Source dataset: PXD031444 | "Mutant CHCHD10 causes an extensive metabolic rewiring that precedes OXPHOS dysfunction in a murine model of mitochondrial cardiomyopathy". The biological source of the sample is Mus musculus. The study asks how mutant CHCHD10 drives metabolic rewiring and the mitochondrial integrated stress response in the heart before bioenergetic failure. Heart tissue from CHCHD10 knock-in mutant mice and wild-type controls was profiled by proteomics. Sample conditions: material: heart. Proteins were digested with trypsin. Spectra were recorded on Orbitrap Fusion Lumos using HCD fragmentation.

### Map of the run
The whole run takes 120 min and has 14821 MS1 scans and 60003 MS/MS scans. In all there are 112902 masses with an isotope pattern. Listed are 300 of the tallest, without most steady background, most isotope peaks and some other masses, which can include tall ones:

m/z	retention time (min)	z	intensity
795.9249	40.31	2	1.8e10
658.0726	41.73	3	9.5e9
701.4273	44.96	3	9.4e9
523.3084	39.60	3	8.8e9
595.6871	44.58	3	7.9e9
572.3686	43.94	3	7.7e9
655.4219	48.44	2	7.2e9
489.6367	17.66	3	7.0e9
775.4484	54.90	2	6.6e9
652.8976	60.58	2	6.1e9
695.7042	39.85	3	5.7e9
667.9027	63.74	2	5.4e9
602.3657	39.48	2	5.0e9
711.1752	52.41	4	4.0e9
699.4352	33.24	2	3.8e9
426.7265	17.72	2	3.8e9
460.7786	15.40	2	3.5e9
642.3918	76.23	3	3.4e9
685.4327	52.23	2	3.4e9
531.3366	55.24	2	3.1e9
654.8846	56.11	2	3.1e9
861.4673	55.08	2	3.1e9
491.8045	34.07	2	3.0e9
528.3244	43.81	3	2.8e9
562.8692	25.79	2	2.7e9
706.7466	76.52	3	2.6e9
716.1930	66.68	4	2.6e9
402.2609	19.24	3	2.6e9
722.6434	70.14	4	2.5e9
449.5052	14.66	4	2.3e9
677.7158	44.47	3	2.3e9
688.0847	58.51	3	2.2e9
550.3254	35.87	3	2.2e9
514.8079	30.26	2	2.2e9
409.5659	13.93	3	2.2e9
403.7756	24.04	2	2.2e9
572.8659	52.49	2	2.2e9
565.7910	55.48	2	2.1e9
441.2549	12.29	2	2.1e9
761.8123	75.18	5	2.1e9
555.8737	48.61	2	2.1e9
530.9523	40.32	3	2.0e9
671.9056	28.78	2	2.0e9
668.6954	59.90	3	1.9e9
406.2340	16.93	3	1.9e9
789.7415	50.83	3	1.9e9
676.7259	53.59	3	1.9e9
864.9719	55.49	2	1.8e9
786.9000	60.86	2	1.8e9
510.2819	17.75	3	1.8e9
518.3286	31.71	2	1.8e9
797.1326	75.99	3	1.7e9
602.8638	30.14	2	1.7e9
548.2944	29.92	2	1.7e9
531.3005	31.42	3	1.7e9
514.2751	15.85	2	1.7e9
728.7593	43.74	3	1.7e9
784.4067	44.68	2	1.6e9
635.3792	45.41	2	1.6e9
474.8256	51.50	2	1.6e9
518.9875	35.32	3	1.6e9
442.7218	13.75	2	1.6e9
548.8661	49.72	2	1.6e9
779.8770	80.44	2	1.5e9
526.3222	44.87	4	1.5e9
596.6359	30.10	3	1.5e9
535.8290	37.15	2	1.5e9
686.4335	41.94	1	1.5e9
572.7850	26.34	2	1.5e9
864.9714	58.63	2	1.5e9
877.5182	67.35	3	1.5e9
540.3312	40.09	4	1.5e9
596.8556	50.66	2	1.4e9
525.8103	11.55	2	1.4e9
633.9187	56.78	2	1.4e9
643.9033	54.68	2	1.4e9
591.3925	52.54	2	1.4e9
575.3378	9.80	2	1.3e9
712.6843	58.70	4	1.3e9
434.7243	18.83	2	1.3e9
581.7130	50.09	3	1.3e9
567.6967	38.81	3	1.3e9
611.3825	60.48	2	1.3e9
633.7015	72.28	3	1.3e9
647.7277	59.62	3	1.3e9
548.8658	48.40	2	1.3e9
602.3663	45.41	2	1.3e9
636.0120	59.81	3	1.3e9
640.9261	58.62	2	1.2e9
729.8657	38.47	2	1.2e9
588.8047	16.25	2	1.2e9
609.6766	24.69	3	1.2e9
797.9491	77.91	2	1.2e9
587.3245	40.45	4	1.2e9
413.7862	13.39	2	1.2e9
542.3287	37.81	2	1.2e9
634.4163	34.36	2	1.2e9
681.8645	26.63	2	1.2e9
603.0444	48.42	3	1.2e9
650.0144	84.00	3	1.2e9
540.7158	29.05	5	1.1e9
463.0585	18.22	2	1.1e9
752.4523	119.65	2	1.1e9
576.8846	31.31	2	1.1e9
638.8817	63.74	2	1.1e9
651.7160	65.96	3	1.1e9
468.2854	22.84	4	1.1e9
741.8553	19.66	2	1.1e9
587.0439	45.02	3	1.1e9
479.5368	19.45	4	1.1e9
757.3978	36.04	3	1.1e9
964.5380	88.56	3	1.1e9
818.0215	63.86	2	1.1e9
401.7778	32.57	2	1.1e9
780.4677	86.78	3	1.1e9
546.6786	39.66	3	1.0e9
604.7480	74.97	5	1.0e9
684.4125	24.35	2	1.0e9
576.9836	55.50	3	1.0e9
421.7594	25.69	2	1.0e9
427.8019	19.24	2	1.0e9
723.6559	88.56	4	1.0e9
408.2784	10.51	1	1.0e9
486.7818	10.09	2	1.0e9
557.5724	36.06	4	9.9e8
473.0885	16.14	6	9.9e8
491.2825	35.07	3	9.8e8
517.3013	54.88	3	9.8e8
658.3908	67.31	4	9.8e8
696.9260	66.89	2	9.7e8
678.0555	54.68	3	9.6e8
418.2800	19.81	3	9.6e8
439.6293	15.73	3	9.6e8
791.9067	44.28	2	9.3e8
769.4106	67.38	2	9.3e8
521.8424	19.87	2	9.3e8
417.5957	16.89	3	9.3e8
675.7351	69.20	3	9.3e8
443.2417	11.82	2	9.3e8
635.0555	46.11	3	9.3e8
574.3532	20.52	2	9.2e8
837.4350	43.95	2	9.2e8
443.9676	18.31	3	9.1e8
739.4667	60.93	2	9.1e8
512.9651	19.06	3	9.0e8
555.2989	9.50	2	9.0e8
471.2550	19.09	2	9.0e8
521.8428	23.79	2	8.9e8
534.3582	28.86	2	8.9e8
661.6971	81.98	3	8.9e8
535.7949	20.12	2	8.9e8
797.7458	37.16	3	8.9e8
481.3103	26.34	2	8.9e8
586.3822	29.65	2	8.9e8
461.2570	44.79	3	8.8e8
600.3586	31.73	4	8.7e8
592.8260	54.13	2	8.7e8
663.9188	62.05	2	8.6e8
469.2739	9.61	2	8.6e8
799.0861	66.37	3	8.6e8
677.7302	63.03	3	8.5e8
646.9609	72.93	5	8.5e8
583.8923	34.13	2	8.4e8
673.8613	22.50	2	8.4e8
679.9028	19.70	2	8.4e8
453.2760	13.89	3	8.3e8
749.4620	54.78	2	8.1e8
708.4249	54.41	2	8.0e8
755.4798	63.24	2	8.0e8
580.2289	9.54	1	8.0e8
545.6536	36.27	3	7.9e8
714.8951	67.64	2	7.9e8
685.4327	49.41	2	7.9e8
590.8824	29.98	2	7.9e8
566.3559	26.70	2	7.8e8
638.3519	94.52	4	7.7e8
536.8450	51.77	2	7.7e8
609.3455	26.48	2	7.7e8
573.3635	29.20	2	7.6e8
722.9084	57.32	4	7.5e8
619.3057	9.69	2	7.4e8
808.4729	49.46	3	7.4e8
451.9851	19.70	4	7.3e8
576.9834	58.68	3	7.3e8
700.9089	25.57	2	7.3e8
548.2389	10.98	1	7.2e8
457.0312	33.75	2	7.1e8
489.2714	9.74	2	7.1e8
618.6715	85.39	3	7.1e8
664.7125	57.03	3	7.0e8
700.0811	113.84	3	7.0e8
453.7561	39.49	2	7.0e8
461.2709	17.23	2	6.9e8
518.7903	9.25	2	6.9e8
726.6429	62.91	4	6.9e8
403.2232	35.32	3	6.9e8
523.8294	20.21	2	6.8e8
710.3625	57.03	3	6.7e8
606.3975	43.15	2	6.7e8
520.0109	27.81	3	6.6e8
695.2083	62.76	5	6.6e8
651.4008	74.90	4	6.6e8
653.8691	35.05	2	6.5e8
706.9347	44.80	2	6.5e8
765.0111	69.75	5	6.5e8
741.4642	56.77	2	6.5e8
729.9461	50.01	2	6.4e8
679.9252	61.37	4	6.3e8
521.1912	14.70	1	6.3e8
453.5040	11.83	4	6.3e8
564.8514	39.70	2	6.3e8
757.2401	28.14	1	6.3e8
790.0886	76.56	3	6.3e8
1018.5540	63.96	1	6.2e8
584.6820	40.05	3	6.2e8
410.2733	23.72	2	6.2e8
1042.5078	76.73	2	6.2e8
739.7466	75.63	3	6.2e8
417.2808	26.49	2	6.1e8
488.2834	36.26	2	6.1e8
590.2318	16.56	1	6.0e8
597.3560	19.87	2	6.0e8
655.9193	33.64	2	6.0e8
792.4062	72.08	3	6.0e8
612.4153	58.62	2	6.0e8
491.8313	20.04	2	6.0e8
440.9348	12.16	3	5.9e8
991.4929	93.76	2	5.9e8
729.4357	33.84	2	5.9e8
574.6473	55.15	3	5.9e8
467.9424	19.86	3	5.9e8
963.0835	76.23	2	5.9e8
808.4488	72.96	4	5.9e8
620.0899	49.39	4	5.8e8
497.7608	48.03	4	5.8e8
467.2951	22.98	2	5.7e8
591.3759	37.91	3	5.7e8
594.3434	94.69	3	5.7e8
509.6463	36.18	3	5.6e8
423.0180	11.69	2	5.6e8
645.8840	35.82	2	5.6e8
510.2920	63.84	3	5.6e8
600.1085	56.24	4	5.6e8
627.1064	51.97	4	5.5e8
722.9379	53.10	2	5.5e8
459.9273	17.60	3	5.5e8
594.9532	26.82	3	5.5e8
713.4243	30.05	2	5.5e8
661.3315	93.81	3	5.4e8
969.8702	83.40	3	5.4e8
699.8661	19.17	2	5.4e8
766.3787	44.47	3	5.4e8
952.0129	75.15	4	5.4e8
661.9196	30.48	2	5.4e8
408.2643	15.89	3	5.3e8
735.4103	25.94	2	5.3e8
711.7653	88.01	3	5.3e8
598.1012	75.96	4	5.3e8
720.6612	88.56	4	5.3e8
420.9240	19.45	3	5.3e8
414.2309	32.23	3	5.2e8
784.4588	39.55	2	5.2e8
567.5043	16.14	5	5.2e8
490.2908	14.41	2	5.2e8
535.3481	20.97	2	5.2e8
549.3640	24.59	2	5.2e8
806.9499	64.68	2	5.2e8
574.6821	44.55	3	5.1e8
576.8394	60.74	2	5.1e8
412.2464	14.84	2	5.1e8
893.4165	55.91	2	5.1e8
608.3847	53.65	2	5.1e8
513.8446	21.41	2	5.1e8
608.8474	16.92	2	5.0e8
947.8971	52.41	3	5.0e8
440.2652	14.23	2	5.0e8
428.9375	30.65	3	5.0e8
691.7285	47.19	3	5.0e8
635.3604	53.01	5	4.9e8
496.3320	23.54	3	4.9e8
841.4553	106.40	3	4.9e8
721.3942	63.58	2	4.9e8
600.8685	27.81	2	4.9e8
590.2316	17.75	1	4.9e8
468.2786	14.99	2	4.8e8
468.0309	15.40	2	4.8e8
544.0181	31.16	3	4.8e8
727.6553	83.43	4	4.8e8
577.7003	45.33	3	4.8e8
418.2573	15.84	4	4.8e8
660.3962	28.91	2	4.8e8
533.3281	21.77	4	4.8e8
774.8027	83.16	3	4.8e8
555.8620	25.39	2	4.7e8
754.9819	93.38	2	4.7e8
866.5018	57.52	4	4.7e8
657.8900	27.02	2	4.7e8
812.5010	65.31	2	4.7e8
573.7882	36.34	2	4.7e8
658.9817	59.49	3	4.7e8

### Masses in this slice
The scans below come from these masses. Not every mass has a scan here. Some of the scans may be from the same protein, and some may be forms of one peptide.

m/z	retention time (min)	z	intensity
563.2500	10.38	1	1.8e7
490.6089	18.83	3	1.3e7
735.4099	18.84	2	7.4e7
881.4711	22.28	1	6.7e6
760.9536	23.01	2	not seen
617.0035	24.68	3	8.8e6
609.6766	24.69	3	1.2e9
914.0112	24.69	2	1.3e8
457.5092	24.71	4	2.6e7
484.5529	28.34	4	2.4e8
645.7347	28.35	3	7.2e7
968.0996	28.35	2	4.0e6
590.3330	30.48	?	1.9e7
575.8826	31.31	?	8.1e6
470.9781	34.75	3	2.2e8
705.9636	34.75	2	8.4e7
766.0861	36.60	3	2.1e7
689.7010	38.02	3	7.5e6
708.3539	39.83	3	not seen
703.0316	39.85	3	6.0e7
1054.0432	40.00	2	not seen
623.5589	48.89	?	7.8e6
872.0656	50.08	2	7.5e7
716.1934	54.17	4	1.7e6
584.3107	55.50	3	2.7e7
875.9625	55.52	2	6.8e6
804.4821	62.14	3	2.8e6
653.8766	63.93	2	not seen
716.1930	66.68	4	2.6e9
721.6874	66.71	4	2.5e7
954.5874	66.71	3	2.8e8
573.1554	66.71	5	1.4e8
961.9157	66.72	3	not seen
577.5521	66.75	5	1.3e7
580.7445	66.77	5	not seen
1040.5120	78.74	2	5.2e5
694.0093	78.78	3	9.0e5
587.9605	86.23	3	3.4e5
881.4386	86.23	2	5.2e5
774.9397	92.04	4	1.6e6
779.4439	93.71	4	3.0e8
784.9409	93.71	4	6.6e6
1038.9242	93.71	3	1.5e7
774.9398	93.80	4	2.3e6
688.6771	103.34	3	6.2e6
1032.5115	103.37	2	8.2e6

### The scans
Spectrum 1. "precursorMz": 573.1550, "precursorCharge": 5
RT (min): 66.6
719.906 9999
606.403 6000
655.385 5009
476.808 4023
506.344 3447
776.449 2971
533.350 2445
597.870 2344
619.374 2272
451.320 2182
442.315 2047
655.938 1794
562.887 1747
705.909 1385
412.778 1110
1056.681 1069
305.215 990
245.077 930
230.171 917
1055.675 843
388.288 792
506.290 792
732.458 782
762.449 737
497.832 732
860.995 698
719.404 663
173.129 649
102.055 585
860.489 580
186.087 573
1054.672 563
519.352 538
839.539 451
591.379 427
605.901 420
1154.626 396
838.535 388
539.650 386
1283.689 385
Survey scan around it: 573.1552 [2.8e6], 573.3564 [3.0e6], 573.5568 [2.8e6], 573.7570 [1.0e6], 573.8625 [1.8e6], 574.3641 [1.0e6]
Candidate sequences:
#1 [TMTpro]-SK[TMTpro]QLEDELVSLQK[TMTpro]K[TMTpro] [99%]
Source protein: Tropomyosin alpha-1 chain (Tpm1, P58771)
Interpreted peaks: 451.32 = y1, 442.32 = y2^2, 506.34 = y3^2, 562.89 = y4^2, 606.40 = y5^2, 655.94 = y6^2, 412.78 = b2^2, 476.81 = b3^2, 533.35 = b4^2, 597.87 = b5^2, 655.39 = b6^2, 719.91 = b7^2, 776.45 = b8^2, 497.83 = y3-17^2, 860.49 = b10-18^2, 245.08 = ED internal, 102.06 = immonium E, 305.22 = cleaved tag, 861.00 = b10-18^2 isotope

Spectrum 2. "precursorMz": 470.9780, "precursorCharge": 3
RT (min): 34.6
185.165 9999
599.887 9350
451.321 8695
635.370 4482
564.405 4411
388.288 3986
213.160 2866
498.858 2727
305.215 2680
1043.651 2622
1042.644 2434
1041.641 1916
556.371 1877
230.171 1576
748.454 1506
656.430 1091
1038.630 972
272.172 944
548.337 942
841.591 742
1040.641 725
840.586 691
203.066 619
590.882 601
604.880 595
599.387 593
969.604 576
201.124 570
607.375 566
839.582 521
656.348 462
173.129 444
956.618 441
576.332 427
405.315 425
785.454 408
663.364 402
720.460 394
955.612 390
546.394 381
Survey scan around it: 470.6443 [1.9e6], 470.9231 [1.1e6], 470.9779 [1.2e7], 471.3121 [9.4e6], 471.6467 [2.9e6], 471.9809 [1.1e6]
Candidate sequences:
#1 VLSDK[TMTpro]LK[TMTpro] [99%]
Source protein: Tropomyosin alpha-1 chain (Tpm1, P58771)
Interpreted peaks: 451.32 = y1, 564.41 = y2, 498.86 = y3^2, 556.37 = y4^2, 599.89 = y5^2, 656.43 = y6^2, 213.16 = b2, 546.39 = y2-18, 590.88 = y5-18^2, 185.17 = a2, 173.13 = LS-28 internal, 201.12 = LS internal, 203.07 = SD internal, 548.34 = DK[TMTpro] internal, 635.37 = SDK[TMTpro] internal, 748.45 = LSDK[TMTpro] internal, 305.22 = cleaved tag

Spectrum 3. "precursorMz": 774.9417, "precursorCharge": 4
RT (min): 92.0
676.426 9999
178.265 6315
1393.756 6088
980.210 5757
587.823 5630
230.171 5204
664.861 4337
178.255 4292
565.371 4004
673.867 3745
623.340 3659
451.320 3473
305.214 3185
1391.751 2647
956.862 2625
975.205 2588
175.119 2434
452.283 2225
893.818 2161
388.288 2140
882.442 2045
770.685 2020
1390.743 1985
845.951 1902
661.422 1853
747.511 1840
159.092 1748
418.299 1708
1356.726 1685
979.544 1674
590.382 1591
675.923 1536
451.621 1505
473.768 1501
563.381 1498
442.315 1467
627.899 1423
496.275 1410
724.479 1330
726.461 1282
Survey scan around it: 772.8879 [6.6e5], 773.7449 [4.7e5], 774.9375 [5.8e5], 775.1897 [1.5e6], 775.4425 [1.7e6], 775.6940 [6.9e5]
Candidate sequences: unassigned

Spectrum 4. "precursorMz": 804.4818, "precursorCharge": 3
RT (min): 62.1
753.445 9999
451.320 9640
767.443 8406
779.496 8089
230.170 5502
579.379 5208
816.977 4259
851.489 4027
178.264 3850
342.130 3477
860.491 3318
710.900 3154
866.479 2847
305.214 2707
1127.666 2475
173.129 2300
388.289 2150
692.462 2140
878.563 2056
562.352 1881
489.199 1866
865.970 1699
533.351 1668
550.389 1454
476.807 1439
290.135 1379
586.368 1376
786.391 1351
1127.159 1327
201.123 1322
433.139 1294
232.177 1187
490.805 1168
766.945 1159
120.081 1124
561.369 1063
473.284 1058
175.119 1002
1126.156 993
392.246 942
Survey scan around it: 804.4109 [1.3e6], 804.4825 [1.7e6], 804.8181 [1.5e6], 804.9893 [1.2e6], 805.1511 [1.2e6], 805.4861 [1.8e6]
Candidate sequences:
#1 [TMTpro]-SK[TMTpro]QLED[Dehydrated]ELVSLQK[TMTpro] [45%]
#2 [TMTpro]-SK[TMTpro]QLE[Dehydrated]DELVSLQK[TMTpro] [20%]
#3 [TMTpro]-SK[TMTpro]QLEDE[Dehydrated]LVSLQK[TMTpro] [20%]
Source protein: Tropomyosin alpha-1 chain (Tpm1, P58771)
Interpreted peaks (first sequence): 451.32 = y1, 579.38 = y2, 692.46 = y3, 779.50 = y4, 878.56 = y5, 392.25 = b1, 476.81 = b3^2, 533.35 = b4^2, 710.90 = b7^2, 767.44 = b8^2, 816.98 = b9^2, 860.49 = b10^2, 561.37 = y2-18, 562.35 = y2-17, 851.49 = b10-18^2, 173.13 = SL-28 internal, 201.12 = SL internal, 305.21 = cleaved tag

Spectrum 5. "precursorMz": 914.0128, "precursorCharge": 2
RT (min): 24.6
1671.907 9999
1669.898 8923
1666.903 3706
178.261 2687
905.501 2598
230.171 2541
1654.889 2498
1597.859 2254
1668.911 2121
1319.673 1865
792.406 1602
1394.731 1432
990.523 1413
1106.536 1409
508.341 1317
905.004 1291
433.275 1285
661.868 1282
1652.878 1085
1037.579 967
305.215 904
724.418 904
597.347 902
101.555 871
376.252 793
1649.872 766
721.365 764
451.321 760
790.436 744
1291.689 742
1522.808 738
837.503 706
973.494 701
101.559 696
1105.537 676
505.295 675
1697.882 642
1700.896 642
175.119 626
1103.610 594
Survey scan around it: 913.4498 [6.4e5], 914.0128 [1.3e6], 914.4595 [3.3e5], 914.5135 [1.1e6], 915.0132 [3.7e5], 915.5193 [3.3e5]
Candidate sequences:
#1 [TMTpro]-AEERAELSEGK[TMTpro] [99%]
Source protein: Tropomyosin alpha-1 chain (Tpm1, P58771)
Interpreted peaks: 451.32 = y1, 508.34 = y2, 724.42 = y4, 837.50 = y5, 1037.58 = y7, 597.35 = y8^2, 661.87 = y9^2, 376.25 = b1, 505.30 = b2, 790.44 = b4, 990.52 = b6, 1103.61 = b7, 1319.67 = b9, 973.49 = b6-17, 1291.69 = a9, 905.00 = prec-18^2, 905.50 = prec-17^2, 305.22 = cleaved tag

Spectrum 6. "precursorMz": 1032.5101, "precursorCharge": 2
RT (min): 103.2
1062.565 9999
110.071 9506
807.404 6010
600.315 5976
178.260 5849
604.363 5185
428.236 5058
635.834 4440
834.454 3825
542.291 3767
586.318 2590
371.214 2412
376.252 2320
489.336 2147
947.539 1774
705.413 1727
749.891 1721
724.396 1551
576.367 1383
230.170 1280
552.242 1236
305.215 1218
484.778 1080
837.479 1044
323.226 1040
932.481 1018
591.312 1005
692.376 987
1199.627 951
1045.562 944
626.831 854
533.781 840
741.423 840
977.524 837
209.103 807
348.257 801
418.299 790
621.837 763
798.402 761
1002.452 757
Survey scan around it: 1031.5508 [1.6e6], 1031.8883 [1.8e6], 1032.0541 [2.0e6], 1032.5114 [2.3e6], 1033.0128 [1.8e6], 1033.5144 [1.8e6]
Candidate sequences:
#1 [TMTpro]-AISEELDHALN[Deamidated]DMTSI [99%]
Source protein: Tropomyosin alpha-1 chain (Tpm1, P58771)
Interpreted peaks: 1002.45 = y9, 376.25 = b1, 489.34 = b2, 576.37 = b3, 705.41 = b4, 834.45 = b5, 947.54 = b6, 1062.57 = b7, 1199.63 = b8, 600.32 = b8^2, 635.83 = b9^2, 692.38 = b10^2, 749.89 = b11^2, 807.40 = b12^2, 591.31 = b8-18^2, 626.83 = b9-18^2, 798.40 = b12-18^2, 348.26 = a1, 209.10 = HA internal, 110.07 = immonium H, 305.22 = cleaved tag

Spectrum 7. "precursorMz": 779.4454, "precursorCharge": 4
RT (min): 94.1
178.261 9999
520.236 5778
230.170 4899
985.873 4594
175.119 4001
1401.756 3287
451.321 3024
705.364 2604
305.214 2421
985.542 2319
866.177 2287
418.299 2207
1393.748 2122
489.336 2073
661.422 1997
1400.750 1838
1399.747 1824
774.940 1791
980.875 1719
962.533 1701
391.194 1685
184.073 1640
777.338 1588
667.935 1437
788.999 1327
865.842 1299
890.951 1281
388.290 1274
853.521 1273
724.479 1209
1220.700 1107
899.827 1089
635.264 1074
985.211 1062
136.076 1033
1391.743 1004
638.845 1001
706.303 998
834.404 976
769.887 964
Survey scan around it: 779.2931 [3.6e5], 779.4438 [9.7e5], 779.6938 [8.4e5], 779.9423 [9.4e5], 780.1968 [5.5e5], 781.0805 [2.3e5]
Candidate sequences:
#1 [TMTpro]-LATALQK[TMTpro]LEEAEK[TMTpro]AADESER [99%]
Source protein: Tropomyosin alpha-1 chain (Tpm1, P58771) (or a close relative)
Interpreted peaks: 175.12 = y1, 391.19 = y3, 520.24 = y4, 635.26 = y5, 706.30 = y6, 777.34 = y7, 705.36 = y10^2, 769.89 = y11^2, 834.40 = y12^2, 890.95 = y13^2, 899.83 = y19^3, 418.30 = b1, 489.34 = b2, 661.42 = b4, 667.94 = b7^2, 724.48 = b8^2, 789.00 = b9^2, 853.52 = b10^2, 865.84 = b16^3, 980.88 = b19^3, 774.94 = prec-18^4, 305.21 = cleaved tag, 866.18 = b16^3 isotope

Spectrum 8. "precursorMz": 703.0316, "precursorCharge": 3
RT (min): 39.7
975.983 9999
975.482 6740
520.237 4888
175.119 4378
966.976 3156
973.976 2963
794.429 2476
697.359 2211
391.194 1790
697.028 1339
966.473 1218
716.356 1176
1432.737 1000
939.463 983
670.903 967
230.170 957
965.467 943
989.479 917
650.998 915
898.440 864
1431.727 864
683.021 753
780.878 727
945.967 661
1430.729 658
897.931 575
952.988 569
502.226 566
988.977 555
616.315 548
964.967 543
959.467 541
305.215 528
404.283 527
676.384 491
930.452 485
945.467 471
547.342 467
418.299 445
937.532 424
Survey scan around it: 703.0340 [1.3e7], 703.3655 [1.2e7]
Relative to scan 7, the neutral mass is about 1007.68 Da lighter. The peaks in common include scan 7's b1, y1, y3 and y4.
Candidate sequences:
#1 [TMTpro]-LEEAEK[TMTpro]AADESER and a sodium ion in place of a proton (+21.982 Da), position not fixed by the fragments [90%]
Source protein: Tropomyosin alpha-1 chain (Tpm1, P58771) (or a close relative)
Interpreted peaks: 175.12 = y1, 391.19 = y3, 520.24 = y4, 716.36 = y10^2, 780.88 = y11^2, 418.30 = b1, 547.34 = b2, 676.38 = b3, 898.44 = b5, 794.43 = b9^2, 502.23 = y4-18, 697.03 = prec-18^3, 697.36 = prec-17^3, 305.22 = cleaved tag

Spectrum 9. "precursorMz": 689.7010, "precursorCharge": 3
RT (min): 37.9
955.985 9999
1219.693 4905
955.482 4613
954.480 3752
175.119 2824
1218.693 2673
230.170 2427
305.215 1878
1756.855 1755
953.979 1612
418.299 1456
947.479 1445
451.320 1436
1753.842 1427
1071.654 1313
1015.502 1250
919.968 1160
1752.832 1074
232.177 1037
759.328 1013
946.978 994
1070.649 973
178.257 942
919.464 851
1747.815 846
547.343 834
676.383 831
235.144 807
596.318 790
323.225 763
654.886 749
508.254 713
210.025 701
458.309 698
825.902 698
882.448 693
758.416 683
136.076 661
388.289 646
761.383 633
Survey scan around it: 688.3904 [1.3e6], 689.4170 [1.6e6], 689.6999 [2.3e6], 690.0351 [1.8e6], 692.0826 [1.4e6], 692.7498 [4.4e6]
Candidate sequences:
#1 [TMTpro]-LEEAEK[TMTpro]AAD[Dehydrated]ESER [15%]
#2 [TMTpro]-LEEAEK[TMTpro]AADES[Dehydrated]ER [10%]
#3 [TMTpro]-LEEAEK[TMTpro]AADE[Dehydrated]SER [5%]
#4 [TMTpro]-LEEAEK[TMTpro]AADESE[Dehydrated]R [5%]
#5 none of these [65%]
Source protein: Tropomyosin alpha-1 chain (Tpm1, P58771) (or a close relative), if the peptide is right
Interpreted peaks (first sequence): 175.12 = y1, 759.33 = y7, 596.32 = y8^2, 418.30 = b1, 547.34 = b2, 676.38 = b3, 654.89 = b6^2, 305.22 = cleaved tag

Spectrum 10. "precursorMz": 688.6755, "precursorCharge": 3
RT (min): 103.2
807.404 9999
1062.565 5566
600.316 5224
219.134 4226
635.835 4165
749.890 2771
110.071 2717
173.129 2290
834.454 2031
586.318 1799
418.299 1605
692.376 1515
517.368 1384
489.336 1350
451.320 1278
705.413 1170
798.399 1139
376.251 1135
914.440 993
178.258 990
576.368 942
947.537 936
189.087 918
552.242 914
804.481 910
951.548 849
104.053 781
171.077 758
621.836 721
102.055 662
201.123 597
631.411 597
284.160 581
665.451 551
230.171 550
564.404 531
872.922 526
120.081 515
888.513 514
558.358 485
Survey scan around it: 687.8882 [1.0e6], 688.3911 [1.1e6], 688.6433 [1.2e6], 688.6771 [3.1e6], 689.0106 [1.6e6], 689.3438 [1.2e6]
Same neutral mass as scan 6, at another charge and at about the same time. Shared peaks include scan 6's b5, b6, b7, b8^2, b9^2, b10^2, b11^2 and b12^2.
Candidate sequences:
#1 [TMTpro]-AISEELDHALN[Deamidated]DMTSI [99%]
Source protein: Tropomyosin alpha-1 chain (Tpm1, P58771)
Interpreted peaks: 219.13 = y2, 376.25 = b1, 489.34 = b2, 576.37 = b3, 705.41 = b4, 834.45 = b5, 947.54 = b6, 1062.57 = b7, 600.32 = b8^2, 635.84 = b9^2, 692.38 = b10^2, 749.89 = b11^2, 807.40 = b12^2, 872.92 = b13^2, 201.12 = y2-18, 558.36 = b3-18, 798.40 = b12-18^2, 914.44 = b14-18^2, 171.08 = TS-18 internal, 189.09 = TS internal, 102.06 = immonium E, 104.05 = immonium M, 110.07 = immonium H

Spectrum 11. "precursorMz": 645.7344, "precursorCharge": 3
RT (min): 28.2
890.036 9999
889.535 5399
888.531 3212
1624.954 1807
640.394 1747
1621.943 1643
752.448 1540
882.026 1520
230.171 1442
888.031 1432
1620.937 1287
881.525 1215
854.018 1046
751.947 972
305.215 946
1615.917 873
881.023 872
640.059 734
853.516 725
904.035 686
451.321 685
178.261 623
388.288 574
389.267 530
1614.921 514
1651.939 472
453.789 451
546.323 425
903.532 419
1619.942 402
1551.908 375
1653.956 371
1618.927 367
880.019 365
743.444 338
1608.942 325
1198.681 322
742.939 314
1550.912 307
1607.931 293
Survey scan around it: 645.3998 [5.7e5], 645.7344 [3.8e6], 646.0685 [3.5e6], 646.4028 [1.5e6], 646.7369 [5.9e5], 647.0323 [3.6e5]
Candidate sequences:
#1 [TMTpro]-K[TMTpro]YEEVARK[TMTpro] [99%]
Source protein: Tropomyosin alpha-1 chain (Tpm1, P58771) (or a close relative)
Interpreted peaks: 451.32 = y1, 389.27 = y4^2, 453.79 = y5^2, 1198.68 = y7, 742.94 = b7^2, 640.06 = prec-17^3, 305.22 = cleaved tag, 743.44 = b7^2 isotope

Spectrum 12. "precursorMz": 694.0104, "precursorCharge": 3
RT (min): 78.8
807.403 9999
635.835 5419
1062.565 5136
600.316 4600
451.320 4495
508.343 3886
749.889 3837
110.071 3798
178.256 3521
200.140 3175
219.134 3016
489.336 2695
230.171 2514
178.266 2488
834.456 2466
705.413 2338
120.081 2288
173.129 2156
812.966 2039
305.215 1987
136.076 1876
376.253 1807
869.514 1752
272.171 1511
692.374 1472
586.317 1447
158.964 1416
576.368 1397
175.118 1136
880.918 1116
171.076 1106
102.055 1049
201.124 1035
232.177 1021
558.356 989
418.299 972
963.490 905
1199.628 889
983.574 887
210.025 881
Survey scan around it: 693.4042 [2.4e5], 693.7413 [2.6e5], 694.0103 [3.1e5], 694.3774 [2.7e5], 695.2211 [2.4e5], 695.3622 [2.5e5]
Relative to scan 6, the neutral mass is about 16.00 Da heavier. Recurring here: scan 6's b5, b7, b8, b8^2, b9^2, b10^2, b11^2 and b12^2.
Candidate sequences:
#1 [TMTpro]-AISEELDHALN[Deamidated]DM[Oxidation]TSI [98%]
Source protein: Tropomyosin alpha-1 chain (Tpm1, P58771)
Interpreted peaks: 219.13 = y2, 376.25 = b1, 489.34 = b2, 576.37 = b3, 705.41 = b4, 834.46 = b5, 1062.57 = b7, 1199.63 = b8, 600.32 = b8^2, 635.84 = b9^2, 692.37 = b10^2, 749.89 = b11^2, 807.40 = b12^2, 880.92 = b13^2, 201.12 = y2-18, 558.36 = b3-18, 102.06 = immonium E, 110.07 = immonium H, 305.22 = cleaved tag

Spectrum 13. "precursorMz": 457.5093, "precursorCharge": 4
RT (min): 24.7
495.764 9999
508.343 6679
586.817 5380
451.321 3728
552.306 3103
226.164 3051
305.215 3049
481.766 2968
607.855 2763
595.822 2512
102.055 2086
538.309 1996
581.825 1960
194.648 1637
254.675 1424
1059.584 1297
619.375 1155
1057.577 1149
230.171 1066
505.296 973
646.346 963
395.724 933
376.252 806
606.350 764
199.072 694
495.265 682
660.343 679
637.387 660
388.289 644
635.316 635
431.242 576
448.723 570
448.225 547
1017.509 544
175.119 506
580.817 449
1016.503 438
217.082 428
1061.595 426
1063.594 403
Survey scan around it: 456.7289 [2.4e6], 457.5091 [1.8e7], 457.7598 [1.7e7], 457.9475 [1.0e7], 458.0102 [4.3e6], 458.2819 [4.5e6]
Same neutral mass as scan 5, in a different charge state and at about the same time. Shared peaks include that scan's b1, b2, y1 and y2.
Candidate sequences:
#1 [TMTpro]-AEERAELSEGK[TMTpro] [99%]
Source protein: Tropomyosin alpha-1 chain (Tpm1, P58771)
Interpreted peaks: 451.32 = y1, 226.16 = y1^2, 508.34 = y2, 254.68 = y2^2, 637.39 = y3, 376.25 = b1, 505.30 = b2, 395.72 = b4^2, 431.24 = b5^2, 495.76 = b6^2, 552.31 = b7^2, 595.82 = b8^2, 660.34 = b9^2, 619.38 = y3-18, 586.82 = b8-18^2, 199.07 = SE-18 internal, 217.08 = SE internal, 102.06 = immonium E, 305.22 = cleaved tag

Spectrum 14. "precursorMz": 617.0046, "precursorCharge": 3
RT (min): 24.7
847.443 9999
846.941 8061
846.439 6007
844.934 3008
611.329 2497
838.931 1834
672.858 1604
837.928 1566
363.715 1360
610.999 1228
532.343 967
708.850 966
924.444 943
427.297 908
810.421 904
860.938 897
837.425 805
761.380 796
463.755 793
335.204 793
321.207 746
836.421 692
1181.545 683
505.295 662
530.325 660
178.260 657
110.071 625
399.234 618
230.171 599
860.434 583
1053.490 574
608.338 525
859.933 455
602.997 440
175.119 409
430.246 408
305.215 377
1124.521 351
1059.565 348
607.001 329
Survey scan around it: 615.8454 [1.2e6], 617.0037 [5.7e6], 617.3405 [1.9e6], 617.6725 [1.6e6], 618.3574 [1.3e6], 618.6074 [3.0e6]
Candidate sequences:
#1 [TMTpro]-AEERAELSEGK[TMTpro] + a sodium ion in place of a proton (+21.982 Da) (site open) [25%]
#2 none of these [75%]
Source protein: Tropomyosin alpha-1 chain (Tpm1, P58771), if the peptide is right
Interpreted peaks: 430.25 = y5^2, 1059.57 = y7, 608.34 = y8^2, 672.86 = y9^2, 505.30 = b2, 611.00 = prec-18^3, 611.33 = prec-17^3, 305.22 = cleaved tag

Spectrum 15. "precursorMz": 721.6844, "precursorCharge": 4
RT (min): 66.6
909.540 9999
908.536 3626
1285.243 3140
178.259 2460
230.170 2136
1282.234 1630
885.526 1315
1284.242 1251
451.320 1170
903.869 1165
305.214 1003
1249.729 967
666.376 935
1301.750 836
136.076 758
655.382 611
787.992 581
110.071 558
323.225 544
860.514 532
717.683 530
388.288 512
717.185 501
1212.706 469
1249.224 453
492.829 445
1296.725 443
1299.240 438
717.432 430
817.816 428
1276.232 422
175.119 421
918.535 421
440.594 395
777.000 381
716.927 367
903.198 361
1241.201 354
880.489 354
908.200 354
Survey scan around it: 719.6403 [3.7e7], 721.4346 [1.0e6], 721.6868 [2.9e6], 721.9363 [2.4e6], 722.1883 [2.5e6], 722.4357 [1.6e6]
Candidate sequences:
#1 [TMTpro]-SK[TMTpro]QLEDELVSLQK[TMTpro]K[TMTpro] plus a sodium ion in place of a proton (+21.982 Da), site not determined [35%]
#2 none of these [65%]
Source protein: Tropomyosin alpha-1 chain (Tpm1, P58771), if the peptide is right
Interpreted peaks: 451.32 = y1, 787.99 = y8^2, 655.38 = b6^2, 880.49 = b10^2, 717.19 = prec-18^4, 717.43 = prec-17^4, 305.21 = cleaved tag, 717.68 = prec-17^4 isotope

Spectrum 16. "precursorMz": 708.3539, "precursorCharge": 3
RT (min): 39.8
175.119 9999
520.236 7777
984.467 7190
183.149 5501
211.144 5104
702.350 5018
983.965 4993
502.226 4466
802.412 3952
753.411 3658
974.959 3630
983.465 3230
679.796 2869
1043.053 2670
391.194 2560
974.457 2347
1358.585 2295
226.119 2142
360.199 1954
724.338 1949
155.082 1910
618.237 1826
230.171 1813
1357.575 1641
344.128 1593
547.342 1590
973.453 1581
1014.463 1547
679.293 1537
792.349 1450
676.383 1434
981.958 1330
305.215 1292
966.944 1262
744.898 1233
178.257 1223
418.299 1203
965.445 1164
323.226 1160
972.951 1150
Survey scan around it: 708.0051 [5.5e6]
Compared with scan 8, this peptide measures about 15.97 Da heavier. The peaks in common include that scan's b1, b2, b3, y1, y3 and y4. Shifted by that mass, divided by the ion's charge: scan 8's b9^2 to 802.41, y10^2 to 724.34.
Candidate sequences:
#1 [TMTpro]-LEEAEK[TMTpro]AADESER with a calcium ion in place of two protons (+37.947 Da) (unlocalised) [90%]
Source protein: Tropomyosin alpha-1 chain (Tpm1, P58771) (or a close relative)
Interpreted peaks: 175.12 = y1, 391.19 = y3, 520.24 = y4, 724.34 = y10^2, 418.30 = b1, 547.34 = b2, 676.38 = b3, 744.90 = b8^2, 802.41 = b9^2, 502.23 = y4-18, 618.24 = y5-17, 702.35 = prec-18^3, 305.22 = cleaved tag

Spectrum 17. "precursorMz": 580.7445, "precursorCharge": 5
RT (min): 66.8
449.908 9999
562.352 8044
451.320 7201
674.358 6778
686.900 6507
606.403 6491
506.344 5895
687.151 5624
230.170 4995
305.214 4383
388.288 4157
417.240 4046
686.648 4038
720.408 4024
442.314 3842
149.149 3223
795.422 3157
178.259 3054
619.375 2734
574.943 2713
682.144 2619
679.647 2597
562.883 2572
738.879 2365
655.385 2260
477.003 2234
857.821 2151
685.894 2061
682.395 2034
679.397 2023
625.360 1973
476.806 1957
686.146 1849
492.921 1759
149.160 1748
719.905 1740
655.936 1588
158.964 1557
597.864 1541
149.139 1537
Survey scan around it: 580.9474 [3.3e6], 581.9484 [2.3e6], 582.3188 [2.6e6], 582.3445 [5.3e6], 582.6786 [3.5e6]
Relative to scan 1, this peptide measures about 37.95 Da heavier. The peaks in common include that scan's b3^2, y1, y2^2, y3^2, y4^2, y5^2 and y6^2. Moved by the same mass, divided by the ion's charge: that scan's b6^2 to 674.36, b7^2 to 738.88, b8^2 to 795.42.
Candidate sequences:
#1 [TMTpro]-SK[TMTpro]QLEDELVSLQK[TMTpro]K[TMTpro], carrying a calcium ion in place of two protons (+37.947 Da) at an undetermined site [90%]
Source protein: Tropomyosin alpha-1 chain (Tpm1, P58771)
Interpreted peaks: 451.32 = y1, 442.31 = y2^2, 506.34 = y3^2, 562.88 = y4^2, 606.40 = y5^2, 655.94 = y6^2, 476.81 = b3^2, 674.36 = b6^2, 738.88 = b7^2, 795.42 = b8^2, 305.21 = cleaved tag

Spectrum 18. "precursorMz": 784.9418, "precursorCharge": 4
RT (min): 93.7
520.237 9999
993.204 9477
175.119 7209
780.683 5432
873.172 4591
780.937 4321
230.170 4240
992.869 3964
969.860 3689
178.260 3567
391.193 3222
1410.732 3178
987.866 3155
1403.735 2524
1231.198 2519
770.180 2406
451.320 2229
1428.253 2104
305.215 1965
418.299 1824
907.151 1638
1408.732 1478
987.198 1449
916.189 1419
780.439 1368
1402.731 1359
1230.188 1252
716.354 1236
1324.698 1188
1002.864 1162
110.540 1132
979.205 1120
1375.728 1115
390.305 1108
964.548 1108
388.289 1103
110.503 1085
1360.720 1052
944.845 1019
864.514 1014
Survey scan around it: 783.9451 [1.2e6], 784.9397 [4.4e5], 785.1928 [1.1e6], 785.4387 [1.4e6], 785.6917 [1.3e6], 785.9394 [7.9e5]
Candidate sequences:
#1 [TMTpro]-LATALQK[TMTpro]LEEAEK[TMTpro]AADESER with a sodium ion in place of a proton (+21.982 Da) (unlocalised) [40%]
#2 none of these [60%]
Source protein: Tropomyosin alpha-1 chain (Tpm1, P58771) (or a close relative), if the peptide is right
Interpreted peaks: 175.12 = y1, 391.19 = y3, 520.24 = y4, 1324.70 = y18^2, 907.15 = y19^3, 418.30 = b1, 864.51 = b10^2, 964.55 = b12^2, 873.17 = b16^3, 916.19 = b17^3, 390.31 = a1, 780.44 = prec-18^4, 780.68 = prec-17^4, 305.22 = cleaved tag, 780.94 = prec-17^4 isotope

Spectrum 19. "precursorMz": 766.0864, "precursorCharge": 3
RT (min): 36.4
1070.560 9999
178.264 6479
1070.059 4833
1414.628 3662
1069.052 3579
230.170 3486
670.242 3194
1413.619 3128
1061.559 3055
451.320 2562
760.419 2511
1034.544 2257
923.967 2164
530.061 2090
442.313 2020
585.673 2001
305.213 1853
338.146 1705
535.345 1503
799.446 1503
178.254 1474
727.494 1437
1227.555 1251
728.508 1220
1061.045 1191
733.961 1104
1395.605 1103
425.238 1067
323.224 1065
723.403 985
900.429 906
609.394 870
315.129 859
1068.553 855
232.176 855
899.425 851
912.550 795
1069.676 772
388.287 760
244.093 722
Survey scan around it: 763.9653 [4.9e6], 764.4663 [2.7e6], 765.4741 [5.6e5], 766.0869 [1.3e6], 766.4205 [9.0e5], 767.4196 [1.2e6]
Candidate sequences:
#1 ENAIDRAEQAEADK[TMTpro]K[TMTpro] [50%]
#2 ENALDRAEQAEADK[TMTpro]K[TMTpro] [50%]
Source protein: Tropomyosin alpha-1 chain (Tpm1, P58771) (or a close relative)
Interpreted peaks (first sequence): 451.32 = y1, 442.31 = y2^2, 1069.68 = y4, 535.35 = y4^2, 799.45 = y9^2, 244.09 = b2, 315.13 = b3, 899.43 = b8, 1227.56 = b11, 1413.62 = b13, 1395.61 = b13-18, 305.21 = cleaved tag, 900.43 = b8 isotope, 1414.63 = b13 isotope

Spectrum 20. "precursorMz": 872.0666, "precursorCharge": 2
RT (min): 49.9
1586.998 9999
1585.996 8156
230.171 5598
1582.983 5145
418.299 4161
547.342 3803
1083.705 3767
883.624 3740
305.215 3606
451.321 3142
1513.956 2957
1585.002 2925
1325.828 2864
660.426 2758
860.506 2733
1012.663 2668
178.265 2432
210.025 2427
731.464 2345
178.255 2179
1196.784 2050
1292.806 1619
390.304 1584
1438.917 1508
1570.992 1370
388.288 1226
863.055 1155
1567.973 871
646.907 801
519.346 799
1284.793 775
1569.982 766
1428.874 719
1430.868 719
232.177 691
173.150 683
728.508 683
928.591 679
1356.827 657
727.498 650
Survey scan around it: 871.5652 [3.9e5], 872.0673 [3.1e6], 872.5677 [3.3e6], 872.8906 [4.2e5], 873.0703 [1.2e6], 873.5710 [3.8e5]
Candidate sequences:
#1 [TMTpro]-LELAEK[TMTpro]K[TMTpro] [50%]
#2 [TMTpro]-LEIAEK[TMTpro]K[TMTpro] [50%]
Source protein: Tropomyosin alpha-1 chain (Tpm1, P58771) (or a close relative)
Interpreted peaks (first sequence): 451.32 = y1, 883.62 = y2, 1012.66 = y3, 1083.71 = y4, 1196.78 = y5, 1325.83 = y6, 418.30 = b1, 547.34 = b2, 660.43 = b3, 731.46 = b4, 860.51 = b5, 1292.81 = b6, 646.91 = b6^2, 390.30 = a1, 519.35 = a2, 863.06 = prec-18^2, 305.22 = cleaved tag

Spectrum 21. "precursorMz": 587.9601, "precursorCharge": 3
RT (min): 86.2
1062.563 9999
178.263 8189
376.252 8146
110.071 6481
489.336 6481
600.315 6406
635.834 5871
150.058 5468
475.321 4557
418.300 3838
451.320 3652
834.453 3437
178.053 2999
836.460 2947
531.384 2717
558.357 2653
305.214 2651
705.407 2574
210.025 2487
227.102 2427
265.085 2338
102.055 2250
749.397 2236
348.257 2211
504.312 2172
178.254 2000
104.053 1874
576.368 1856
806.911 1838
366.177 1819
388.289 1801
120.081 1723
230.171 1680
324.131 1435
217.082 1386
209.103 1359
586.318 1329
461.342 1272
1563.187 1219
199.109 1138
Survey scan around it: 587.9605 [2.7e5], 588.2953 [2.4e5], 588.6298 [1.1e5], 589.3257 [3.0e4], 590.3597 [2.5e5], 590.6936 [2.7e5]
Relative to scan 10, this peptide measures about 302.15 Da lighter. Shared peaks include that scan's b1, b2, b3, b4, b5, b7, b8^2 and b9^2.
Candidate sequences:
#1 [TMTpro]-AISEELDHALNDM [99%]
Source protein: Tropomyosin alpha-1 chain (Tpm1, P58771)
Interpreted peaks: 150.06 = y1, 265.09 = y2, 376.25 = b1, 489.34 = b2, 576.37 = b3, 705.41 = b4, 834.45 = b5, 1062.56 = b7, 600.32 = b8^2, 635.83 = b9^2, 749.40 = b11^2, 806.91 = b12^2, 558.36 = b3-18, 348.26 = a1, 461.34 = a2, 209.10 = HA internal, 217.08 = SE internal, 324.13 = DHA internal, 366.18 = LDH internal, 102.06 = immonium E, 104.05 = immonium M, 110.07 = immonium H, 305.21 = cleaved tag

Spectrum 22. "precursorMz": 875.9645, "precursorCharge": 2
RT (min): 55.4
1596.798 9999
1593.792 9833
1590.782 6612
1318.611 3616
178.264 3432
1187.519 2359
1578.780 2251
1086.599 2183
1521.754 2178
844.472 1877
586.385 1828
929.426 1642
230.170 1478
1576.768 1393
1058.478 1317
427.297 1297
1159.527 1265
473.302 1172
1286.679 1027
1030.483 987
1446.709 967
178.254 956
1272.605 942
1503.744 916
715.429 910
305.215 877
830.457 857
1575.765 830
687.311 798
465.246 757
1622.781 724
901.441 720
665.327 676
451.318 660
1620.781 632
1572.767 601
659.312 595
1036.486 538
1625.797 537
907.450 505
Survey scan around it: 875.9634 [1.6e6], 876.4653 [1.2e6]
Candidate sequences:
#1 [TMTpro]-C[Carbamidomethyl]AELEEELK[TMTpro] with a sodium ion in place of a proton (+21.982 Da); the site is not settled [90%]
Source protein: Tropomyosin alpha-1 chain (Tpm1, P58771)
Interpreted peaks: 451.32 = y1, 715.43 = y3, 844.47 = y4, 1086.60 = y6, 1286.68 = y8, 465.25 = b1, 665.33 = b3, 907.45 = b5, 1036.49 = b6, 1187.52 = b7, 1159.53 = a7, 305.22 = cleaved tag

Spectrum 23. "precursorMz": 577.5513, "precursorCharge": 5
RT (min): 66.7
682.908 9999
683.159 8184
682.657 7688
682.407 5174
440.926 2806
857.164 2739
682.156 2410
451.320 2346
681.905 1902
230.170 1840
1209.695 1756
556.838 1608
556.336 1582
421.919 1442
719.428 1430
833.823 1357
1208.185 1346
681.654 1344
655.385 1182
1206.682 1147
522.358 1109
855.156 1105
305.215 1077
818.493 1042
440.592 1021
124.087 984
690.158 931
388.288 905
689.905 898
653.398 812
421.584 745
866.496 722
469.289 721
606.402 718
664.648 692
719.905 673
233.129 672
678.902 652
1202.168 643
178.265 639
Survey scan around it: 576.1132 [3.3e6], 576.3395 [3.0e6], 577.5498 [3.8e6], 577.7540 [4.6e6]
Candidate sequences:
#1 [TMTpro]-SK[TMTpro]QLEDELVSLQK[TMTpro]K[TMTpro] with a sodium ion in place of a proton (+21.982 Da); the site is not settled [40%]
#2 none of these [60%]
Source protein: Tropomyosin alpha-1 chain (Tpm1, P58771), if the peptide is right
Interpreted peaks: 451.32 = y1, 606.40 = y5^2, 655.39 = b6^2, 1208.19 = b13-18^2, 305.22 = cleaved tag

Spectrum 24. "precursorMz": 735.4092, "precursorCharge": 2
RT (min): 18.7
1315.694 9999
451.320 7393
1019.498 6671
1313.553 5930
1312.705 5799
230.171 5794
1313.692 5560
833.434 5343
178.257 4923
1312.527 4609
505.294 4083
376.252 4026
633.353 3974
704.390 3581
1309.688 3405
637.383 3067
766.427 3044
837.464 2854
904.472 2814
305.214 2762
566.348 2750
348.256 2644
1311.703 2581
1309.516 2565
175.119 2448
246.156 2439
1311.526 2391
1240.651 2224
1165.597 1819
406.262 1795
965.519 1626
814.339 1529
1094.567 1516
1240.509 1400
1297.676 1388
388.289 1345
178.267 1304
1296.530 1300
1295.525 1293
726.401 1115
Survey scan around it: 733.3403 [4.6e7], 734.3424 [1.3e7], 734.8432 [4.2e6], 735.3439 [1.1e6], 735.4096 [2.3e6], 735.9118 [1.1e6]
Candidate sequences:
#1 [TMTpro]-AEQAEADK[TMTpro] [99%]
Source protein: Tropomyosin alpha-1 chain (Tpm1, P58771) (or a close relative)
Interpreted peaks: 451.32 = y1, 566.35 = y2, 637.38 = y3, 766.43 = y4, 837.46 = y5, 965.52 = y6, 1094.57 = y7, 376.25 = b1, 505.29 = b2, 633.35 = b3, 704.39 = b4, 833.43 = b5, 904.47 = b6, 1019.50 = b7, 348.26 = a1, 726.40 = prec-18^2, 305.21 = cleaved tag

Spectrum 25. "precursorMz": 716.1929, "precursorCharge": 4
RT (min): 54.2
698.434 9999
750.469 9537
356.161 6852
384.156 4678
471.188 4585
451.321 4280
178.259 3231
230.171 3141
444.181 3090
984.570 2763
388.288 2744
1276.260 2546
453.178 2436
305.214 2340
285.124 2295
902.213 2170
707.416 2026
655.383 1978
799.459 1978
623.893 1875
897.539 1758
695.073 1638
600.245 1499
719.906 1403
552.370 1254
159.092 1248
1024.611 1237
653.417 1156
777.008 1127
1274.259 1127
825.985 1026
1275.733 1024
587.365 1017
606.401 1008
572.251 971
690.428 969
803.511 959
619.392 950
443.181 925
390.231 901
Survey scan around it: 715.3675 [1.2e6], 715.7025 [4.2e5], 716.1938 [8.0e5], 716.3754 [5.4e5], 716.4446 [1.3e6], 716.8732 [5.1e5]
The same neutral mass as scan 1, at another charge, but 12 min earlier. Shared peaks include that scan's b6^2, b7^2, y1 and y5^2.
Candidate sequences:
#1 [TMTpro]-SK[TMTpro]QLEDELVSLQK[TMTpro]K[TMTpro] [90%]
Source protein: Tropomyosin alpha-1 chain (Tpm1, P58771)
Interpreted peaks: 451.32 = y1, 606.40 = y5^2, 777.01 = y8^2, 655.38 = b6^2, 719.91 = b7^2, 825.99 = b9^2, 305.21 = cleaved tag

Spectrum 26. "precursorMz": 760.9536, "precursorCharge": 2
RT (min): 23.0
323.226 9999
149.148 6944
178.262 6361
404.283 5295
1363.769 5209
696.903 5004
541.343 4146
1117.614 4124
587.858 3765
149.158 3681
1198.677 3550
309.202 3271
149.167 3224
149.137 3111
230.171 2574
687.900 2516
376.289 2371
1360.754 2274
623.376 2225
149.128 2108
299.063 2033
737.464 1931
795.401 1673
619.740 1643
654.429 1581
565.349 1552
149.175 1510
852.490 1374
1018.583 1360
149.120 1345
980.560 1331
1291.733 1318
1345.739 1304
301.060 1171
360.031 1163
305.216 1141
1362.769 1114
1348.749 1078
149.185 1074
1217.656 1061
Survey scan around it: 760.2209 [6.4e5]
Candidate sequences: unidentified

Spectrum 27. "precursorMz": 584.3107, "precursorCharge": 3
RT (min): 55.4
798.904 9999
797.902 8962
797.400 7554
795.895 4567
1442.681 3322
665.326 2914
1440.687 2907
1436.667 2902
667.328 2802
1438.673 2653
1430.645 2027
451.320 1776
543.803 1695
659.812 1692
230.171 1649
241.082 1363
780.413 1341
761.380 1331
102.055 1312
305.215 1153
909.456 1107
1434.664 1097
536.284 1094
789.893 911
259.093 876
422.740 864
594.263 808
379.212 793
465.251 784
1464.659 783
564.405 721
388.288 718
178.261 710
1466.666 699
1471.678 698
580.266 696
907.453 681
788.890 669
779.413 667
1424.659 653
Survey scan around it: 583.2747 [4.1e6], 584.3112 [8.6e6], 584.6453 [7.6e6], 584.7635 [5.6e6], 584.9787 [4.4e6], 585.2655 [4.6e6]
Candidate sequences:
#1 [TMTpro]-C[Carbamidomethyl]AELEEELK[TMTpro] + a sodium ion in place of a proton (+21.982 Da) (site open) [40%]
#2 none of these [60%]
Source protein: Tropomyosin alpha-1 chain (Tpm1, P58771), if the peptide is right
Interpreted peaks: 451.32 = y1, 564.41 = y2, 422.74 = y4^2, 543.80 = y6^2, 465.25 = b1, 536.28 = b2, 665.33 = b3, 907.45 = b5, 102.06 = immonium E, 305.22 = cleaved tag

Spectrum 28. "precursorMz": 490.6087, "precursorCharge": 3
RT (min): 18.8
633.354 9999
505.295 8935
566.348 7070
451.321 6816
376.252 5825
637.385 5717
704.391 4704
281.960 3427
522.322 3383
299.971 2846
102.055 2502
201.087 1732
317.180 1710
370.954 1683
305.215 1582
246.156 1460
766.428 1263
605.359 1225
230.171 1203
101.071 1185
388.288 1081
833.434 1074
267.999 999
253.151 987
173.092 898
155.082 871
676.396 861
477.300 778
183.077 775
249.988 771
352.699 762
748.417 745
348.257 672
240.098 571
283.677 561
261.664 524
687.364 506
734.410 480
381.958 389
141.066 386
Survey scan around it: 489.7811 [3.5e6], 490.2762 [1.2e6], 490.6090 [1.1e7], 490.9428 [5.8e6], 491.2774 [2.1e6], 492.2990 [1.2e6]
The same neutral mass as scan 24, in a different charge state and at about the same time. The peaks in common include scan 24's b2, b3, b4, b5, y1, y2, y3 and y4.
Candidate sequences:
#1 [TMTpro]-AEQAEADK[TMTpro] [99%]
Source protein: Tropomyosin alpha-1 chain (Tpm1, P58771) (or a close relative)
Interpreted peaks: 451.32 = y1, 566.35 = y2, 283.68 = y2^2, 637.39 = y3, 766.43 = y4, 376.25 = b1, 505.30 = b2, 633.35 = b3, 704.39 = b4, 833.43 = b5, 748.42 = y4-18, 687.36 = b4-17, 348.26 = a1, 477.30 = a2, 605.36 = a3, 676.40 = a4, 173.09 = AE-28 internal, 183.08 = AE-18 internal, 201.09 = AE internal, 101.07 = immonium Q, 102.06 = immonium E, 305.22 = cleaved tag

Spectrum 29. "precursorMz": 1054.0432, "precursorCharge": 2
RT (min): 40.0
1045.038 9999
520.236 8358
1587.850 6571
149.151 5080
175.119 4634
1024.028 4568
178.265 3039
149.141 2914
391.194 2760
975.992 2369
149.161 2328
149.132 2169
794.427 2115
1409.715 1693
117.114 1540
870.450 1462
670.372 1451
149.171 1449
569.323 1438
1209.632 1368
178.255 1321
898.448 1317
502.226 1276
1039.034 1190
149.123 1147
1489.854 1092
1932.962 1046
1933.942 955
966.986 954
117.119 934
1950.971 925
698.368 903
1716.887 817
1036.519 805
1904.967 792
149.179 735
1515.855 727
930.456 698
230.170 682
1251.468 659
The same neutral mass as scan 8, in a different charge state and at about the same time. A modification may sit on another residue here, which would move the fragments between the two sites. The peaks in common include that scan's b5, b9^2, y1, y3 and y4.
Candidate sequences:
#1 [TMTpro]-LEEAEK[TMTpro]AADESER + a sodium ion in place of a proton (+21.982 Da) (site open) [90%]
Source protein: Tropomyosin alpha-1 chain (Tpm1, P58771) (or a close relative)
Interpreted peaks: 175.12 = y1, 391.19 = y3, 520.24 = y4, 1209.63 = y8, 1409.72 = y10, 569.32 = b2, 698.37 = b3, 898.45 = b5, 1587.85 = b9, 794.43 = b9^2, 1716.89 = b10, 1932.96 = b12, 966.99 = b12^2, 502.23 = y4-18, 670.37 = a3, 870.45 = a5, 1904.97 = a12, 1045.04 = prec-18^2

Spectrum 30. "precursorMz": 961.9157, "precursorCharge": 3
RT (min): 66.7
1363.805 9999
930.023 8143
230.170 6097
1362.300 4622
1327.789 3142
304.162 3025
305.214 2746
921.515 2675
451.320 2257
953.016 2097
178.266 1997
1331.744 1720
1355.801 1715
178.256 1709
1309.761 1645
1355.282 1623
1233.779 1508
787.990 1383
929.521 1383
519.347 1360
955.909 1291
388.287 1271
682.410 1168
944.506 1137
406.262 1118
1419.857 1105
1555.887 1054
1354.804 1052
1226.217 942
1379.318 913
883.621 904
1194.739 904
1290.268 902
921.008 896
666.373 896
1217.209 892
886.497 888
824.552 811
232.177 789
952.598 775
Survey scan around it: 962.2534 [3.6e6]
Candidate sequences:
#1 [TMTpro]-SK[TMTpro]QLEDELVSLQK[TMTpro]K[TMTpro] + a sodium ion in place of a proton (+21.982 Da) (site open) [40%]
#2 none of these [60%]
Source protein: Tropomyosin alpha-1 chain (Tpm1, P58771), if the peptide is right
Interpreted peaks: 451.32 = y1, 883.62 = y2, 787.99 = y8^2, 824.55 = b2, 952.60 = b3, 1194.74 = b5, 1309.76 = b6, 1217.21 = b13^2, 955.91 = prec-18^3, 305.21 = cleaved tag

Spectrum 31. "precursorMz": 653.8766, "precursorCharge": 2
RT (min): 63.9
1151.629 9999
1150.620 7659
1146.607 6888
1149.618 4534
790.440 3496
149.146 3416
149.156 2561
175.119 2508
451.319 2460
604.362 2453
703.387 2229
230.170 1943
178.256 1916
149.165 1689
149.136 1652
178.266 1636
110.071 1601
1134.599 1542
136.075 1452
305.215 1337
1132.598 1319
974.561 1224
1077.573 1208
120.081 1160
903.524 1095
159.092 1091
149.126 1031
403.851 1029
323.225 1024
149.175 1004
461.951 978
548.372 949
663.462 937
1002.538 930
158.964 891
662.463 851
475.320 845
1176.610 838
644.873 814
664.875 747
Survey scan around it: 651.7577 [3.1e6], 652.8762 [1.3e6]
Candidate sequences:
#1 [TMTpro]-GLEWIAASR [99%]
Source protein: Immunoglobulin heavy variable 7-1 (Ighv7-1, A0A075B5S2)
Interpreted peaks: 175.12 = y1, 703.39 = y6, 475.32 = b2, 604.36 = b3, 790.44 = b4, 903.52 = b5, 974.56 = b6, 644.87 = prec-18^2, 159.09 = immonium W, 305.22 = cleaved tag

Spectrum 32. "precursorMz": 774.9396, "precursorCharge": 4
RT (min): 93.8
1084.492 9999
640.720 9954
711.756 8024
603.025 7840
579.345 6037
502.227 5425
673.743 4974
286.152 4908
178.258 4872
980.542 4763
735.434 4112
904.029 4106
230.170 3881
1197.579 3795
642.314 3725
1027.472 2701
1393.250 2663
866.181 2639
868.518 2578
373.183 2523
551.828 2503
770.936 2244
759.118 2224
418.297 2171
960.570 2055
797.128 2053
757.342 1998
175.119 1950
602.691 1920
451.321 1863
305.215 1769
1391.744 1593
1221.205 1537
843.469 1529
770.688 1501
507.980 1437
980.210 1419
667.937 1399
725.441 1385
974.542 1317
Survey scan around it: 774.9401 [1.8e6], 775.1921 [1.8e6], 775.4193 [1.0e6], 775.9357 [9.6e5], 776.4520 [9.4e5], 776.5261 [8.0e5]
Candidate sequences:
#1 [TMTpro]-LATALQK[TMTpro]LEEAEK[TMTpro]AADES[Dehydrated]ER [20%]
#2 [TMTpro]-LATALQK[TMTpro]LEEAEK[TMTpro]AADESE[Dehydrated]R [15%]
#3 none of these [65%]
Source protein: Tropomyosin alpha-1 chain (Tpm1, P58771) (or a close relative), if the peptide is right
Interpreted peaks (first sequence): 175.12 = y1, 373.18 = y3, 502.23 = y4, 418.30 = b1, 667.94 = b7^2, 286.15 = y2-18, 770.69 = prec-17^4, 305.22 = cleaved tag, 770.94 = prec-17^4 isotope

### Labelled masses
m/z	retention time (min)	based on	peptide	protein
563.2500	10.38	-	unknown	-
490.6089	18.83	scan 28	[TMTpro]-AEQAEADK[TMTpro]	Tpm1 (or a close relative)
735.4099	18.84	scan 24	[TMTpro]-AEQAEADK[TMTpro]	Tpm1 (or a close relative)
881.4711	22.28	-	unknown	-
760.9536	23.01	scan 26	unknown	-
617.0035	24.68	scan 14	[TMTpro]-AEERAELSEGK[TMTpro], carrying a sodium ion in place of a proton (+21.982 Da) at an undetermined site (only a guess)	Tpm1, if the peptide is right
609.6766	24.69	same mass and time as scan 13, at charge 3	[TMTpro]-AEERAELSEGK[TMTpro]	Tpm1
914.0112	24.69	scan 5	[TMTpro]-AEERAELSEGK[TMTpro]	Tpm1
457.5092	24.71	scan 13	[TMTpro]-AEERAELSEGK[TMTpro]	Tpm1
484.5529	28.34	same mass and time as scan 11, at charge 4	[TMTpro]-K[TMTpro]YEEVARK[TMTpro]	Tpm1 (or a close relative)
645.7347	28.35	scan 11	[TMTpro]-K[TMTpro]YEEVARK[TMTpro]	Tpm1 (or a close relative)
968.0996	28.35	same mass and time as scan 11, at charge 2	[TMTpro]-K[TMTpro]YEEVARK[TMTpro]	Tpm1 (or a close relative)
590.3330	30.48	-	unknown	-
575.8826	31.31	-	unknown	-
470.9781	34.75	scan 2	VLSDK[TMTpro]LK[TMTpro]	Tpm1
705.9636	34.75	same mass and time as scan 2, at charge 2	VLSDK[TMTpro]LK[TMTpro]	Tpm1
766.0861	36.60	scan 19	ENAIDRAEQAEADK[TMTpro]K[TMTpro] (I or L uncertain)	Tpm1 (or a close relative)
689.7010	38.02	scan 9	[TMTpro]-LEEAEK[TMTpro]AAD[Dehydrated]ESER (only a guess)	Tpm1 (or a close relative), if the peptide is right
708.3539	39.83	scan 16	[TMTpro]-LEEAEK[TMTpro]AADESER + a calcium ion in place of two protons (+37.947 Da) (site open)	Tpm1 (or a close relative)
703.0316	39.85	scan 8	[TMTpro]-LEEAEK[TMTpro]AADESER and a sodium ion in place of a proton (+21.982 Da), position not fixed by the fragments	Tpm1 (or a close relative)
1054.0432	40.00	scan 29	[TMTpro]-LEEAEK[TMTpro]AADESER with a sodium ion in place of a proton (+21.982 Da) (unlocalised)	Tpm1 (or a close relative)
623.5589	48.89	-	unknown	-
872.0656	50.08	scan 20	[TMTpro]-LELAEK[TMTpro]K[TMTpro] (I or L uncertain)	Tpm1 (or a close relative)
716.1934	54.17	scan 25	[TMTpro]-SK[TMTpro]QLEDELVSLQK[TMTpro]K[TMTpro]	Tpm1
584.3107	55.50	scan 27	[TMTpro]-C[Carbamidomethyl]AELEEELK[TMTpro] plus a sodium ion in place of a proton (+21.982 Da), site not determined (only a guess)	Tpm1, if the peptide is right
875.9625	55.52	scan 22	[TMTpro]-C[Carbamidomethyl]AELEEELK[TMTpro] + a sodium ion in place of a proton (+21.982 Da) (site open)	Tpm1
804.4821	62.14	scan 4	[TMTpro]-SK[TMTpro]QLED[Dehydrated]ELVSLQK[TMTpro] (site uncertain)	Tpm1
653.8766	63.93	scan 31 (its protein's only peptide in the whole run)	[TMTpro]-GLEWIAASR	Ighv7-1 (rests on one peptide)
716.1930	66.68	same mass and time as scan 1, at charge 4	[TMTpro]-SK[TMTpro]QLEDELVSLQK[TMTpro]K[TMTpro]	Tpm1
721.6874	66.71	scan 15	[TMTpro]-SK[TMTpro]QLEDELVSLQK[TMTpro]K[TMTpro] and a sodium ion in place of a proton (+21.982 Da), position not fixed by the fragments (only a guess)	Tpm1, if the peptide is right
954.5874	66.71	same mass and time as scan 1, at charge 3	[TMTpro]-SK[TMTpro]QLEDELVSLQK[TMTpro]K[TMTpro]	Tpm1
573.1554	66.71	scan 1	[TMTpro]-SK[TMTpro]QLEDELVSLQK[TMTpro]K[TMTpro]	Tpm1
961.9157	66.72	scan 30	[TMTpro]-SK[TMTpro]QLEDELVSLQK[TMTpro]K[TMTpro] and a sodium ion in place of a proton (+21.982 Da), position not fixed by the fragments (only a guess)	Tpm1, if the peptide is right
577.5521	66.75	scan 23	[TMTpro]-SK[TMTpro]QLEDELVSLQK[TMTpro]K[TMTpro] and a sodium ion in place of a proton (+21.982 Da), position not fixed by the fragments (only a guess)	Tpm1, if the peptide is right
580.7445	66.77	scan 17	[TMTpro]-SK[TMTpro]QLEDELVSLQK[TMTpro]K[TMTpro] with a calcium ion in place of two protons (+37.947 Da) (unlocalised)	Tpm1
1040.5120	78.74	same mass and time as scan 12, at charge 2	[TMTpro]-AISEELDHALN[Deamidated]DM[Oxidation]TSI	Tpm1
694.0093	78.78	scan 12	[TMTpro]-AISEELDHALN[Deamidated]DM[Oxidation]TSI	Tpm1
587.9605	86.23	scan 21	[TMTpro]-AISEELDHALNDM	Tpm1
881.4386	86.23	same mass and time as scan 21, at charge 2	[TMTpro]-AISEELDHALNDM	Tpm1
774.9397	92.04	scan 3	unknown	-
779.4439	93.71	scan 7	[TMTpro]-LATALQK[TMTpro]LEEAEK[TMTpro]AADESER	Tpm1 (or a close relative)
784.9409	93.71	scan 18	[TMTpro]-LATALQK[TMTpro]LEEAEK[TMTpro]AADESER and a sodium ion in place of a proton (+21.982 Da), position not fixed by the fragments (only a guess)	Tpm1 (or a close relative), if the peptide is right
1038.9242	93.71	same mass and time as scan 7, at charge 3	[TMTpro]-LATALQK[TMTpro]LEEAEK[TMTpro]AADESER	Tpm1 (or a close relative)
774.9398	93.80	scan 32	[TMTpro]-LATALQK[TMTpro]LEEAEK[TMTpro]AADES[Dehydrated]ER (only a guess)	Tpm1 (or a close relative), if the peptide is right
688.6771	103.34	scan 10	[TMTpro]-AISEELDHALN[Deamidated]DMTSI	Tpm1
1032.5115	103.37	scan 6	[TMTpro]-AISEELDHALN[Deamidated]DMTSI	Tpm1

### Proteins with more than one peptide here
- Scans 1, 2, 4, 5, 6, 7, 8, 10, 11, 12, 13, 16, 17, 19, 20, 21, 22, 24, 25, 28 and 29: 13 peptides of Tropomyosin alpha-1 chain (Tpm1, P58771). These scans cover residues 16-30, 36-49, 71-77, 106-125, 161-168, 179-198, 227-233 and 269-284 of its 284 residues. 6 of the peptides could also come from a close relative. Scans 9, 14, 15, 18, 23, 27, 30 and 32 may belong here too.